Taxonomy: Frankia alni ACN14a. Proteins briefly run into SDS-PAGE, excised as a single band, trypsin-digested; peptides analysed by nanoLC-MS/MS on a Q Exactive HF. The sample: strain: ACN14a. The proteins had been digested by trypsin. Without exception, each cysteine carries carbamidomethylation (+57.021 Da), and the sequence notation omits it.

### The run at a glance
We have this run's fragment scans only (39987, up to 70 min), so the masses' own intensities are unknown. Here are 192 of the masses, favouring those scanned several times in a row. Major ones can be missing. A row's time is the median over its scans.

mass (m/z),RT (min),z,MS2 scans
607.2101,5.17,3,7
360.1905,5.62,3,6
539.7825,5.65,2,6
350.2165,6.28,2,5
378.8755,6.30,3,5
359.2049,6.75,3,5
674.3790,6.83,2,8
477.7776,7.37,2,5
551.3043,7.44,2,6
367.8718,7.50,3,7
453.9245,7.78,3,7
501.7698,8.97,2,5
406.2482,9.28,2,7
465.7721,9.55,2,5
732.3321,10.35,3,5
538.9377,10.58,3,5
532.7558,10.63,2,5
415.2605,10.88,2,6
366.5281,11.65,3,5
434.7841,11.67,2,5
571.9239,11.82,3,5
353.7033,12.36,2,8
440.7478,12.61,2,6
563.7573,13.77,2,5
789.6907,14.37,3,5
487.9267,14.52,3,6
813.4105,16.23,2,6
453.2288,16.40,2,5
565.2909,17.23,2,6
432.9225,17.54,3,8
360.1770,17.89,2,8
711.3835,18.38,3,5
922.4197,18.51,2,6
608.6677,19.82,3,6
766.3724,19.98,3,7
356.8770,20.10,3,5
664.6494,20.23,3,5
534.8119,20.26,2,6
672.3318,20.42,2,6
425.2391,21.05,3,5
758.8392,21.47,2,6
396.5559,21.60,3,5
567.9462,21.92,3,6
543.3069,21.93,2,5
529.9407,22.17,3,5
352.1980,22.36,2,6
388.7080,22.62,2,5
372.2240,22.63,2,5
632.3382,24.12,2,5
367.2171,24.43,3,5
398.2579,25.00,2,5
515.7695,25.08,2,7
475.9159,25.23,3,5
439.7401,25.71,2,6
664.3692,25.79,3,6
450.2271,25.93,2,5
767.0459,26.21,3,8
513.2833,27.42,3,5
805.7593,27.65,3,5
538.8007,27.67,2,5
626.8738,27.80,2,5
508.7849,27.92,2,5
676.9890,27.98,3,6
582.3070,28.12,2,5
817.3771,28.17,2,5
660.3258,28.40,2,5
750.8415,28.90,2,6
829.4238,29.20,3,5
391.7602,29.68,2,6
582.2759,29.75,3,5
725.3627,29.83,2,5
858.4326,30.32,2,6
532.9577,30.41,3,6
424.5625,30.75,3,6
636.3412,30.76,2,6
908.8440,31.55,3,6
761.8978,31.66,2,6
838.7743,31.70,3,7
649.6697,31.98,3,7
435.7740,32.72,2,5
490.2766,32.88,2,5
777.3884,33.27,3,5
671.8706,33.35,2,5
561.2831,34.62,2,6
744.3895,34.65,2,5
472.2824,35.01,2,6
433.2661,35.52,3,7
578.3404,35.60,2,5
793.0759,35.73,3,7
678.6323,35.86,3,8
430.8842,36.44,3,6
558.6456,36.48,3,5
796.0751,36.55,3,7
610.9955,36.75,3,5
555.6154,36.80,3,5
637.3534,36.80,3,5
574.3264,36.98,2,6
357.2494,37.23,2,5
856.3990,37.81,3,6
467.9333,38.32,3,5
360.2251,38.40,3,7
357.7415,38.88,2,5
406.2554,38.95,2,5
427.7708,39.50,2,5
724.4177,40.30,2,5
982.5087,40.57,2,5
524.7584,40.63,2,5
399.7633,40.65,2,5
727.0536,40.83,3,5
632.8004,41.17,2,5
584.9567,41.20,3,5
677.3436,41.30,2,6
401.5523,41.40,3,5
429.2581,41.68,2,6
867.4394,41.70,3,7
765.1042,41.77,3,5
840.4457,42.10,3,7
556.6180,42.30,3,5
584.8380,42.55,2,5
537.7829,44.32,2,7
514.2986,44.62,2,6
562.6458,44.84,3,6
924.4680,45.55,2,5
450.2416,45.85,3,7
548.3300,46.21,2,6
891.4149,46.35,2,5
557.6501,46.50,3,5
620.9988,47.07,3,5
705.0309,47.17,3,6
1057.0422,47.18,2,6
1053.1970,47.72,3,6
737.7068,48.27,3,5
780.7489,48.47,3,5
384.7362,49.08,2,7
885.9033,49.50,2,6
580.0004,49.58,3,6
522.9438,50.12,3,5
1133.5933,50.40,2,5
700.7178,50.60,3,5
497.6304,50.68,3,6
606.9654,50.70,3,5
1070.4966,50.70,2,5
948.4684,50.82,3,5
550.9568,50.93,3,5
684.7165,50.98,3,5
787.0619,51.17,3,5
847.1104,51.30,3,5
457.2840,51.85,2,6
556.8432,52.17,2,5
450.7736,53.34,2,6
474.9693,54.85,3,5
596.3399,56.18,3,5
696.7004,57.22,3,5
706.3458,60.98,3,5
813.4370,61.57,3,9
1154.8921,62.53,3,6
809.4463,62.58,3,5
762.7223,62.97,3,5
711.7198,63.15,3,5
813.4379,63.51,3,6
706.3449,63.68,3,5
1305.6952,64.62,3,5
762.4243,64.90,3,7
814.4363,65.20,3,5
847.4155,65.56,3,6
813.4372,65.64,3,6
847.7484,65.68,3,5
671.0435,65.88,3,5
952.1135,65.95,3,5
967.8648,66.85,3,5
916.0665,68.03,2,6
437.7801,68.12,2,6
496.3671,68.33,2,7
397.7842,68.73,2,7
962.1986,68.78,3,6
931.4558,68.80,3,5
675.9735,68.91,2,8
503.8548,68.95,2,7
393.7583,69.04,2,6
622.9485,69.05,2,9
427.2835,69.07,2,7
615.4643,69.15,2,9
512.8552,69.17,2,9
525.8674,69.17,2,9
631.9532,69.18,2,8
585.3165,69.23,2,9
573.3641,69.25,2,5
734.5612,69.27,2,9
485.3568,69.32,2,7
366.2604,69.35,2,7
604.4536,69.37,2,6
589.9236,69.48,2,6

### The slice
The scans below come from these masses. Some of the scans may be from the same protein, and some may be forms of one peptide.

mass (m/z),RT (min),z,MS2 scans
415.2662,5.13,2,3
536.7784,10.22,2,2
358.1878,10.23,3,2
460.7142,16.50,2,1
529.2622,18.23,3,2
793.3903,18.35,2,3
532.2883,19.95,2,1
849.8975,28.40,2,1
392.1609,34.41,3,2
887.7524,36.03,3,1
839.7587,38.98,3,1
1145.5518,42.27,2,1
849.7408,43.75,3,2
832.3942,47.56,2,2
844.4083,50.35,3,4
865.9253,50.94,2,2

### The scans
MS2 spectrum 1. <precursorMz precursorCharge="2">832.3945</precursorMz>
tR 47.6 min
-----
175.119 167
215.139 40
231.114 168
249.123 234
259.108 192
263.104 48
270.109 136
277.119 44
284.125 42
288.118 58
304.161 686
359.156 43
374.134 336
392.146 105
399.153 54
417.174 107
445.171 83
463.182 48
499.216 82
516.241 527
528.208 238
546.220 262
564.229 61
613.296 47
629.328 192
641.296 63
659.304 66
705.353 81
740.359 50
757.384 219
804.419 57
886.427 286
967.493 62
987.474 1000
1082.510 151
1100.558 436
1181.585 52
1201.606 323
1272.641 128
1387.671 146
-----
Candidate sequences:
1. EFDATITEQLPDER: 99%
Protein: Coenzyme Q-binding protein COQ10 START domain-containing protein (FRAAL6787, Q0RAY0)
Assigned peaks: 175.119 [y(1)], 304.161 [y(2)], 516.241 [y(4)], 629.328 [y(5)], 757.384 [y(6)], 886.427 [y(7)], 987.474 [y(8)], 1100.558 [y(9)], 1201.606 [y(10)], 1272.641 [y(11)], 1387.671 [y(12)], 277.119 [b(2)], 392.146 [b(3)], 463.182 [b(4)], 564.229 [b(5)], 499.216 [y(4)-NH3], 740.359 [y(6)-NH3], 259.108 [b(2)-H2O], 374.134 [b(3)-H2O], 445.171 [b(4)-H2O], 546.220 [b(5)-H2O], 659.304 [b(6)-H2O], 249.123 [a(2)], 215.139 [TI internal], 263.104 [FD internal], 270.109 [DAT-H2O internal], 288.118 [DAT internal], 359.156 [TEQ internal]

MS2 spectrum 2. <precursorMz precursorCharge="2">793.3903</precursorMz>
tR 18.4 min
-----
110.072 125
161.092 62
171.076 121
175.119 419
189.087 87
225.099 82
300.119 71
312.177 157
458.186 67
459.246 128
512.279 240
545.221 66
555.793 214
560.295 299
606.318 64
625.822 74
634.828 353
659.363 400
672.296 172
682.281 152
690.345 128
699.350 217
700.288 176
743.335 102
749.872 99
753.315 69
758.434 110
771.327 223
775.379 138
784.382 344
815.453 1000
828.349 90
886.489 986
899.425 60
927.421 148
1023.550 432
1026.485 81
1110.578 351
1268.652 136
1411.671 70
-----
Candidate sequences:
1. STEGTSHAGVVTFHR: 99%
Protein: Coenzyme Q-binding protein COQ10 START domain-containing protein (FRAAL6787, Q0RAY0)
Assigned peaks: 175.119 [y(1)], 312.177 [y(2)], 459.246 [y(3)], 560.295 [y(4)], 659.363 [y(5)], 758.434 [y(6)], 815.453 [y(7)], 886.489 [y(8)], 1023.550 [y(9)], 512.279 [y(9)++], 1110.578 [y(10)], 555.793 [y(10)++], 606.318 [y(11)++], 1268.652 [y(12)], 634.828 [y(12)++], 699.350 [y(13)++], 749.872 [y(14)++], 189.087 [b(2)], 700.288 [b(7)], 771.327 [b(8)], 828.349 [b(9)], 927.421 [b(10)], 1026.485 [b(11)], 1411.671 [b(14)], 625.822 [y(12)-H2O++], 690.345 [y(13)-H2O++], 171.076 [b(2)-H2O], 300.119 [b(3)-H2O], 458.186 [b(5)-H2O], 545.221 [b(6)-H2O], 682.281 [b(7)-H2O], 753.315 [b(8)-H2O], 161.092 [a(2)], 672.296 [a(7)], 743.335 [a(8)], 899.425 [a(10)], 784.382 [parent-H2O++], 225.099 [SH internal], 110.072 [imm H]

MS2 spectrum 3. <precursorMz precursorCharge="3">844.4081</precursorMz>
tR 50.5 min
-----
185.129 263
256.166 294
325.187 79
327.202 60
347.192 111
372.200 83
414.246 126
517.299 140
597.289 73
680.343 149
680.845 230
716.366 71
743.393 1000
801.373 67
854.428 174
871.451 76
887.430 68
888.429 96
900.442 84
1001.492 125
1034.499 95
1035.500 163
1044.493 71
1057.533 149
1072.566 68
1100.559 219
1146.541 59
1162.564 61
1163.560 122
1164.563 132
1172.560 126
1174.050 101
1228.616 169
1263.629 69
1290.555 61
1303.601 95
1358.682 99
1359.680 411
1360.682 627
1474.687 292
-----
Candidate sequences:
1. LADDETRVTVQMDWQPEGLAEK: 99%
Protein: Coenzyme Q-binding protein COQ10 START domain-containing protein (FRAAL6787, Q0RAY0)
Assigned peaks: 347.192 [y(3)], 517.299 [y(5)], 743.393 [y(7)], 372.200 [y(7)++], 871.451 [y(8)], 1057.533 [y(9)], 1172.560 [y(10)], 1303.601 [y(11)], 1174.050 [y(20)++], 185.129 [b(2)], 801.373 [b(7)], 900.442 [b(8)], 1001.492 [b(9)], 1100.559 [b(10)], 1228.616 [b(11)], 1474.687 [b(13)], 854.428 [y(8)-NH3], 1072.566 [a(10)], 597.289 [PEGLAE internal]

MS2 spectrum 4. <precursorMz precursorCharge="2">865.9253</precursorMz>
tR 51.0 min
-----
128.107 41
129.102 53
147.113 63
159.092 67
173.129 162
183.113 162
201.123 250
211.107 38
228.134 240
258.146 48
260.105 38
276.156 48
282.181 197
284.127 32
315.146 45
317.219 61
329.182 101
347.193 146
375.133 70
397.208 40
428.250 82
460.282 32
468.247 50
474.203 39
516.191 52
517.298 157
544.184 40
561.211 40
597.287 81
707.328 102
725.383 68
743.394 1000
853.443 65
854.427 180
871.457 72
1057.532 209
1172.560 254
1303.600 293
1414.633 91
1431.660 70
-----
Relative to scan 3, the neutral mass is about 800.37 Da lighter. Recurring here: scan 3's y(3), y(5), y(7), y(8), y(9), y(10) and y(11). Moved by the same mass: scan 3's b(9) to 201.123 (b(2) here), b(11) to 428.250 (b(4) here).
Candidate sequences:
1. VTVQMDWQPEGLAEK: 99%
Protein: Coenzyme Q-binding protein COQ10 START domain-containing protein (FRAAL6787, Q0RAY0)
Assigned peaks: 147.113 [y(1)], 276.156 [y(2)], 347.193 [y(3)], 460.282 [y(4)], 517.298 [y(5)], 743.394 [y(7)], 871.457 [y(8)], 1057.532 [y(9)], 1172.560 [y(10)], 1303.600 [y(11)], 1431.660 [y(12)], 201.123 [b(2)], 428.250 [b(4)], 129.102 [y(1)-H2O], 258.146 [y(2)-H2O], 329.182 [y(3)-H2O], 725.383 [y(7)-H2O], 853.443 [y(8)-H2O], 854.427 [y(8)-NH3], 1414.633 [y(12)-NH3], 707.328 [y(12)-H2O++], 183.113 [b(2)-H2O], 282.181 [b(3)-H2O], 173.129 [a(2)], 228.134 [VQ internal], 260.105 [QM internal], 284.127 [PEG internal], 315.146 [WQ internal], 375.133 [QMD internal], 397.208 [PEGL internal], 468.247 [PEGLA internal], 474.203 [VQMD internal], 561.211 [QMDW internal], 597.287 [PEGLAE internal], 159.092 [imm W]

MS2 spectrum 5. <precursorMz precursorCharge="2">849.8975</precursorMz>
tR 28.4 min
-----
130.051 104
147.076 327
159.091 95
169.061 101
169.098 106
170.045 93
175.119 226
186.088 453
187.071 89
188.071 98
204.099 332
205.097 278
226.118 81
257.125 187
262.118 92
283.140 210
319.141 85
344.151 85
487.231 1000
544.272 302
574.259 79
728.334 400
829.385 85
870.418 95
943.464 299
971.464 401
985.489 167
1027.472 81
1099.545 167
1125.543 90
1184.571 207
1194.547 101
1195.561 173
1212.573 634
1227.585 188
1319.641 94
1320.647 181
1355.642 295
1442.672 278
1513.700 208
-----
Candidate sequences:
1. GQASGAQNRTPGSPAGGW: 99%
Protein: Coenzyme Q-binding protein COQ10 START domain-containing protein (FRAAL6787, Q0RAY0)
Assigned peaks: 205.097 [y(1)], 262.118 [y(2)], 319.141 [y(3)], 487.231 [y(5)], 574.259 [y(6)], 728.334 [y(8)], 829.385 [y(9)], 985.489 [y(10)], 1099.545 [y(11)], 1227.585 [y(12)], 1355.642 [y(14)], 1442.672 [y(15)], 1513.700 [y(16)], 186.088 [b(2)], 257.125 [b(3)], 344.151 [b(4)], 870.418 [b(9)], 971.464 [b(10)], 1125.543 [b(12)], 1212.573 [b(13)], 169.061 [b(2)-NH3], 1194.547 [b(13)-H2O], 1195.561 [b(13)-NH3], 1184.571 [a(13)], 169.098 [PA internal], 226.118 [PAG internal], 283.140 [PAGG internal], 159.091 [imm W]

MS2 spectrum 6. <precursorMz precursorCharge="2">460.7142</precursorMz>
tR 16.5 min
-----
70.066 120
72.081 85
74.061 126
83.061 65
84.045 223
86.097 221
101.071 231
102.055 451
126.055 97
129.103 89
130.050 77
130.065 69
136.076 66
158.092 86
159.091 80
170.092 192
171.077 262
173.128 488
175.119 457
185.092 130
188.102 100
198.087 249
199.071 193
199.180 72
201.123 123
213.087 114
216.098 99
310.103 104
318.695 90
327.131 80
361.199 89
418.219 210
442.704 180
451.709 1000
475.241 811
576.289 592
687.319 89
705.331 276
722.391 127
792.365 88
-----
Candidate sequences:
1. QSETGGWR: 99%
Protein: Coenzyme Q-binding protein COQ10 START domain-containing protein (FRAAL6787, Q0RAY0)
Assigned peaks: 175.119 [y(1)], 361.199 [y(2)], 418.219 [y(3)], 475.241 [y(4)], 576.289 [y(5)], 705.331 [y(6)], 792.365 [y(7)], 216.098 [b(2)], 158.092 [y(1)-NH3], 687.319 [y(6)-H2O], 198.087 [b(2)-H2O], 199.071 [b(2)-NH3], 327.131 [b(3)-H2O], 101.071 [a(1)], 188.102 [a(2)], 451.709 [parent-H2O++], 74.061 [imm T], 84.045 [imm E-H2O], 102.055 [imm E], 159.091 [imm W]

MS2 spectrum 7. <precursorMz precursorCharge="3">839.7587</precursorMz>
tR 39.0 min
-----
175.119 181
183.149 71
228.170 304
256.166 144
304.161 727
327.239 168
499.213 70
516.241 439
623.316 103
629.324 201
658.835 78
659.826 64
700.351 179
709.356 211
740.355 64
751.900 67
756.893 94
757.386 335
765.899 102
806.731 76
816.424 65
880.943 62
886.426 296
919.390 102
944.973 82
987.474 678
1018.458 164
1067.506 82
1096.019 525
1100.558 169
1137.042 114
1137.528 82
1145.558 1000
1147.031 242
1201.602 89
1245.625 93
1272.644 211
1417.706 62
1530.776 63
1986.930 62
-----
Relative to scan 1, the neutral mass is about 853.48 Da heavier. Shared peaks include that scan's y(4), y(5), y(6), y(7), y(8), y(9), y(10) and y(11). Moved by the same mass: that scan's b(3) to 1245.625 (b(11) here), b(5) to 1417.706 (b(13) here).
Candidate sequences:
1. VKVGGQEREFDATITEQLPDER: 99%
Protein: Coenzyme Q-binding protein COQ10 START domain-containing protein (FRAAL6787, Q0RAY0)
Assigned peaks: 175.119 [y(1)], 304.161 [y(2)], 516.241 [y(4)], 629.324 [y(5)], 757.386 [y(6)], 886.426 [y(7)], 987.474 [y(8)], 1100.558 [y(9)], 1201.602 [y(10)], 1272.644 [y(11)], 1067.506 [y(18)++], 1096.019 [y(19)++], 1145.558 [y(20)++], 806.731 [y(21)+++], 228.170 [b(2)], 327.239 [b(3)], 1245.625 [b(11)], 623.316 [b(11)++], 658.835 [b(12)++], 1417.706 [b(13)], 709.356 [b(13)++], 765.899 [b(14)++], 816.424 [b(15)++], 880.943 [b(16)++], 944.973 [b(17)++], 499.213 [y(4)-NH3], 740.355 [y(6)-NH3], 1137.042 [y(20)-NH3++], 700.351 [b(13)-H2O++], 756.893 [b(14)-H2O++]

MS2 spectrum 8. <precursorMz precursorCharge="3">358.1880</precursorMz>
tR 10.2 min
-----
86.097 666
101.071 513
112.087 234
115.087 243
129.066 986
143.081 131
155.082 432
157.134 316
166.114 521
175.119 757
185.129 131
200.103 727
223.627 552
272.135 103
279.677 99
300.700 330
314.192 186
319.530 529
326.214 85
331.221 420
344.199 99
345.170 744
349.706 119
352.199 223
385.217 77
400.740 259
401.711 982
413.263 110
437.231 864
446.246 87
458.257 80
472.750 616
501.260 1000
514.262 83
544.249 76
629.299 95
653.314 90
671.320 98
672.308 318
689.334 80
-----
Candidate sequences:
1. AGAALGADDRR: 99%
Protein: Coenzyme Q-binding protein COQ10 START domain-containing protein (FRAAL6787, Q0RAY0)
Assigned peaks: 175.119 [y(1)], 331.221 [y(2)], 166.114 [y(2)++], 446.246 [y(3)], 223.627 [y(3)++], 689.334 [y(6)], 345.170 [y(6)++], 401.711 [y(7)++], 437.231 [y(8)++], 472.750 [y(9)++], 501.260 [y(10)++], 129.066 [b(2)], 200.103 [b(3)], 314.192 [y(2)-NH3], 544.249 [y(4)-NH3], 272.135 [y(4)-H2O++], 671.320 [y(6)-H2O], 672.308 [y(6)-NH3], 101.071 [a(2)], 115.087 [AA-CO internal], 143.081 [AA internal], 157.134 [AL-CO internal], 185.129 [AL internal], 86.097 [imm L/I], 112.087 [imm R-NH3]

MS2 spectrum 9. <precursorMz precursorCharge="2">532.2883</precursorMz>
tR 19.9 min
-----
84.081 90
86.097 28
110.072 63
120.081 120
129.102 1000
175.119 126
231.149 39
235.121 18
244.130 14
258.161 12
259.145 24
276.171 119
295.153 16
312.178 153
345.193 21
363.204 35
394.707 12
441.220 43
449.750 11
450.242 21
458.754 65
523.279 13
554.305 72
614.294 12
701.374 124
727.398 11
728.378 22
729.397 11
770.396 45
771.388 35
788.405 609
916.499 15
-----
Candidate sequences:
1. FKSFIEHR: 99%
Protein: Coenzyme Q-binding protein COQ10 START domain-containing protein (FRAAL6787, Q0RAY0)
Assigned peaks: 175.119 [y(1)], 312.178 [y(2)], 441.220 [y(3)], 554.305 [y(4)], 701.374 [y(5)], 788.405 [y(6)], 394.707 [y(6)++], 916.499 [y(7)], 458.754 [y(7)++], 276.171 [b(2)], 363.204 [b(3)], 295.153 [y(2)-NH3], 770.396 [y(6)-H2O], 449.750 [y(7)-H2O++], 450.242 [y(7)-NH3++], 258.161 [b(2)-H2O], 259.145 [b(2)-NH3], 345.193 [b(3)-H2O], 523.279 [parent-H2O++], 84.081 [imm K-NH3], 86.097 [imm L/I], 110.072 [imm H], 120.081 [imm F]

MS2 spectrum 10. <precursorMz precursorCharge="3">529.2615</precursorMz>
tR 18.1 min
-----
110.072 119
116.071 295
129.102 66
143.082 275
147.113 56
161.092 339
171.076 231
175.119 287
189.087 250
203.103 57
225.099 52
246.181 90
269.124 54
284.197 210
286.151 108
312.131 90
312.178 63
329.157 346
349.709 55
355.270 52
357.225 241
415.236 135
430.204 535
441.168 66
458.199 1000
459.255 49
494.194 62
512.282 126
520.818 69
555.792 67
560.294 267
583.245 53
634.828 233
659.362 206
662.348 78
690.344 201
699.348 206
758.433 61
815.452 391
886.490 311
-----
Same neutral mass as scan 2, at another charge and at about the same time. Recurring here: that scan's y(5), y(6), y(7), y(8), y(9)++, y(10)++, y(12)++ and y(13)++.
Candidate sequences:
1. STEGTSHAGVVTFHR: 99%
Protein: Coenzyme Q-binding protein COQ10 START domain-containing protein (FRAAL6787, Q0RAY0)
Assigned peaks: 175.119 [y(1)], 312.178 [y(2)], 560.294 [y(4)], 659.362 [y(5)], 758.433 [y(6)], 815.452 [y(7)], 886.490 [y(8)], 512.282 [y(9)++], 555.792 [y(10)++], 634.828 [y(12)++], 699.348 [y(13)++], 189.087 [b(2)], 690.344 [y(13)-H2O++], 171.076 [b(2)-H2O], 161.092 [a(2)], 225.099 [SH internal], 110.072 [imm H]

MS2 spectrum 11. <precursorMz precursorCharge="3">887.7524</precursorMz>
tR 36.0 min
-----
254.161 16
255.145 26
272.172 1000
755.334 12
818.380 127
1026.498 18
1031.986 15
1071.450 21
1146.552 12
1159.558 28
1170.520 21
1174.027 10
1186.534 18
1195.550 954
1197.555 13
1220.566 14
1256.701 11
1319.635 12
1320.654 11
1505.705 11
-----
Candidate sequences:
1. [Gln->pyro-Glu]-QSETGGWRGEVPRPDAAGPAGSAGDPR: 60%
Protein: Coenzyme Q-binding protein COQ10 START domain-containing protein (FRAAL6787, Q0RAY0), if the peptide is right
Assigned peaks: 272.172 [y(2)], 1026.498 [y(12)], 1071.450 [b(10)], 1170.520 [b(11)], 818.380 [b(15)++], 1195.550 [b(25)++], 254.161 [y(2)-H2O], 255.145 [y(2)-NH3], 1220.566 [y(14)-H2O], 1186.534 [b(25)-H2O++]

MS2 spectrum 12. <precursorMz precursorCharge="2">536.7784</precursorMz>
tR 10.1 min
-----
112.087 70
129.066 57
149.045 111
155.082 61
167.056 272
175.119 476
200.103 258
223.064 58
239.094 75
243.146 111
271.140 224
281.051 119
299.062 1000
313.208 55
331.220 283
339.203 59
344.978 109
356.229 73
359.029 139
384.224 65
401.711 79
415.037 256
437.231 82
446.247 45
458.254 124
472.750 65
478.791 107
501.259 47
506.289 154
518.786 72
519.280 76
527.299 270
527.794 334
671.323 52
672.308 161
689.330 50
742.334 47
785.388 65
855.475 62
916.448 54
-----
The same neutral mass as scan 8, at another charge and at about the same time. The peaks in common include that scan's y(1), y(2), y(3), y(6), y(7)++, y(8)++, y(9)++ and y(10)++.
Candidate sequences:
1. AGAALGADDRR: 99%
Protein: Coenzyme Q-binding protein COQ10 START domain-containing protein (FRAAL6787, Q0RAY0)
Assigned peaks: 175.119 [y(1)], 331.220 [y(2)], 446.247 [y(3)], 689.330 [y(6)], 401.711 [y(7)++], 437.231 [y(8)++], 472.750 [y(9)++], 501.259 [y(10)++], 129.066 [b(2)], 200.103 [b(3)], 271.140 [b(4)], 384.224 [b(5)], 742.334 [b(9)], 313.208 [y(2)-H2O], 671.323 [y(6)-H2O], 672.308 [y(6)-NH3], 785.388 [y(7)-NH3], 243.146 [a(4)], 356.229 [a(5)], 112.087 [imm R-NH3]

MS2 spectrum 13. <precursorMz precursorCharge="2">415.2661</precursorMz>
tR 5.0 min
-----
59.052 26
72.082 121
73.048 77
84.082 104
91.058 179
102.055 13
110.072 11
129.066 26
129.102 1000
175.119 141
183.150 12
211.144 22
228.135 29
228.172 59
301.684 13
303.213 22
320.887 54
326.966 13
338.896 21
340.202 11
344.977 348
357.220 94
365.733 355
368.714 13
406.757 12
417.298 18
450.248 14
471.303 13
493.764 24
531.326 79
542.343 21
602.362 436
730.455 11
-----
Candidate sequences:
1. VKADLKR: 99%
Protein: Coenzyme Q-binding protein COQ10 START domain-containing protein (FRAAL6787, Q0RAY0)
Assigned peaks: 175.119 [y(1)], 303.213 [y(2)], 531.326 [y(4)], 602.362 [y(5)], 301.684 [y(5)++], 730.455 [y(6)], 365.733 [y(6)++], 228.172 [b(2)], 357.220 [y(6)-NH3++], 211.144 [b(2)-NH3], 406.757 [parent-NH3++], 72.082 [imm V], 84.082 [imm K-NH3]

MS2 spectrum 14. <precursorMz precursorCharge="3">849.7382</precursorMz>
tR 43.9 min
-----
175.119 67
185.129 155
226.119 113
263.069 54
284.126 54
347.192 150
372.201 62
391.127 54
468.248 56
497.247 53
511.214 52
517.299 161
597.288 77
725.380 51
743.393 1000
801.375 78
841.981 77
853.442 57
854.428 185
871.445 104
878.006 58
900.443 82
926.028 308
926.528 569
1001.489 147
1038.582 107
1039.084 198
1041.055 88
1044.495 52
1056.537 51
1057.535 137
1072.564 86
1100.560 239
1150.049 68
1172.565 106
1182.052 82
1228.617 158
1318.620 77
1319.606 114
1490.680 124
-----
Relative to scan 3, this peptide measures about 15.99 Da heavier. Shared peaks include that scan's b(11), y(3), y(5), y(7), y(7)++, y(8), y(9) and y(10). Shifted by that mass, divided by the ion's charge: scan 3's b(13) to 1490.680, y(11) to 1319.606, y(20)++ to 1182.052.
Candidate sequences:
1. LADDETRVTVQM[Oxidation]DWQPEGLAEK: 99%
Protein: Coenzyme Q-binding protein COQ10 START domain-containing protein (FRAAL6787, Q0RAY0)
Assigned peaks: 347.192 [y(3)], 517.299 [y(5)], 743.393 [y(7)], 372.201 [y(7)++], 871.445 [y(8)], 1057.535 [y(9)], 1172.565 [y(10)], 1319.606 [y(11)], 1182.052 [y(20)++], 185.129 [b(2)], 801.375 [b(7)], 900.443 [b(8)], 1001.489 [b(9)], 1100.560 [b(10)], 1228.617 [b(11)], 1490.680 [b(13)], 725.380 [y(7)-H2O], 853.442 [y(8)-H2O], 854.428 [y(8)-NH3], 1150.049 [y(20)-CH4SO++], 1072.564 [a(10)], 226.119 [QP internal], 263.069 [M[Oxidation]D internal], 284.126 [PEG internal], 391.127 [QM[Oxidation]D internal], 468.248 [PEGLA internal], 597.288 [PEGLAE internal]

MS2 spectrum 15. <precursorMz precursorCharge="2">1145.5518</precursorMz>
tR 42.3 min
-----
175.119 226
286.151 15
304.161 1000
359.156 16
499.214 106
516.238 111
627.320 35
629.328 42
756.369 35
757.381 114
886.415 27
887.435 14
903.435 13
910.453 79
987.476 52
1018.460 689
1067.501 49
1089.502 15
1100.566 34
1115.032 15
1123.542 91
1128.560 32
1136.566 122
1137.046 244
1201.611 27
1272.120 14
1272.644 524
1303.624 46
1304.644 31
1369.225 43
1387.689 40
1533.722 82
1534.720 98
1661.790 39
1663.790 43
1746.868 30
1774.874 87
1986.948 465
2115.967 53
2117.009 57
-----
Compared with scan 7, the neutral mass is about 227.17 Da lighter. Shared peaks include that scan's y(5), y(6), y(7), y(8), y(9), y(10), y(11) and y(18)++. Shifted by that mass: scan 7's b(11) to 1018.460 (b(9) here).
Candidate sequences:
1. VGGQEREFDATITEQLPDER: 99%
Protein: Coenzyme Q-binding protein COQ10 START domain-containing protein (FRAAL6787, Q0RAY0)
Assigned peaks: 175.119 [y(1)], 304.161 [y(2)], 516.238 [y(4)], 629.328 [y(5)], 757.381 [y(6)], 886.415 [y(7)], 987.476 [y(8)], 1100.566 [y(9)], 1201.611 [y(10)], 1272.644 [y(11)], 1387.689 [y(12)], 1534.720 [y(13)], 1663.790 [y(14)], 910.453 [y(15)++], 1067.501 [y(18)++], 627.320 [b(6)], 756.369 [b(7)], 903.435 [b(8)], 1018.460 [b(9)], 1089.502 [b(10)], 1303.624 [b(12)], 1533.722 [b(14)], 1661.790 [b(15)], 1774.874 [b(16)], 1986.948 [b(18)], 2115.967 [b(19)], 286.151 [y(2)-H2O], 499.214 [y(4)-NH3], 2117.009 [y(18)-NH3], 1746.868 [a(16)], 1136.566 [parent-H2O++], 1137.046 [parent-NH3++], 359.156 [TEQ internal]

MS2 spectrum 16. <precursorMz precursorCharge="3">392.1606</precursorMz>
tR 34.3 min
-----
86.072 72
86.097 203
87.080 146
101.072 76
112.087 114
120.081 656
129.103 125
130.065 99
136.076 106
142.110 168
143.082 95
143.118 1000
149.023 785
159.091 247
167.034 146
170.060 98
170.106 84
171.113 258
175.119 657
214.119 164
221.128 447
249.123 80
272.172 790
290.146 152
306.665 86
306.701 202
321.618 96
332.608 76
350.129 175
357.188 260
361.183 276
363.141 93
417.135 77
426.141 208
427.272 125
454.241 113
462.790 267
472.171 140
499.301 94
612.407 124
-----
Candidate sequences: not identified

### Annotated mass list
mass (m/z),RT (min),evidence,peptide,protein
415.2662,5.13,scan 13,VKADLKR,Coenzyme Q-binding protein COQ10 START domain-containing protein (Q0RAY0)
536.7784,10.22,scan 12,AGAALGADDRR,Coenzyme Q-binding protein COQ10 START domain-containing protein (Q0RAY0)
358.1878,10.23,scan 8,AGAALGADDRR,Coenzyme Q-binding protein COQ10 START domain-containing protein (Q0RAY0)
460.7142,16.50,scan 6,QSETGGWR,Coenzyme Q-binding protein COQ10 START domain-containing protein (Q0RAY0)
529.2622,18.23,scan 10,STEGTSHAGVVTFHR,Coenzyme Q-binding protein COQ10 START domain-containing protein (Q0RAY0)
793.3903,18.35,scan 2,STEGTSHAGVVTFHR,Coenzyme Q-binding protein COQ10 START domain-containing protein (Q0RAY0)
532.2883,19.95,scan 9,FKSFIEHR,Coenzyme Q-binding protein COQ10 START domain-containing protein (Q0RAY0)
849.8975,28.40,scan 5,GQASGAQNRTPGSPAGGW,Coenzyme Q-binding protein COQ10 START domain-containing protein (Q0RAY0)
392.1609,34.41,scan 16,no label,-
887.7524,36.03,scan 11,[Gln->pyro-Glu]-QSETGGWRGEVPRPDAAGPAGSAGDPR (uncertain),"Coenzyme Q-binding protein COQ10 START domain-containing protein (Q0RAY0), if the peptide is right"
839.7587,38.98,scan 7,VKVGGQEREFDATITEQLPDER,Coenzyme Q-binding protein COQ10 START domain-containing protein (Q0RAY0)
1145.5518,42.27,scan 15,VGGQEREFDATITEQLPDER,Coenzyme Q-binding protein COQ10 START domain-containing protein (Q0RAY0)
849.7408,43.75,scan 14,LADDETRVTVQM[Oxidation]DWQPEGLAEK,Coenzyme Q-binding protein COQ10 START domain-containing protein (Q0RAY0)
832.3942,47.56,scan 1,EFDATITEQLPDER,Coenzyme Q-binding protein COQ10 START domain-containing protein (Q0RAY0)
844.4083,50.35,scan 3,LADDETRVTVQMDWQPEGLAEK,Coenzyme Q-binding protein COQ10 START domain-containing protein (Q0RAY0)
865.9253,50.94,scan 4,VTVQMDWQPEGLAEK,Coenzyme Q-binding protein COQ10 START domain-containing protein (Q0RAY0)

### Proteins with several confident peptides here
- Scans 1, 2, 3, 4, 5, 6, 7, 8, 9, 10, 12, 13, 14 and 15: 11 peptides of Coenzyme Q-binding protein COQ10 START domain-containing protein (FRAAL6787, Q0RAY0). These scans cover residues 50-71, 76-146 and 239-256 of its 256 residues. Scan 11 may belong here too.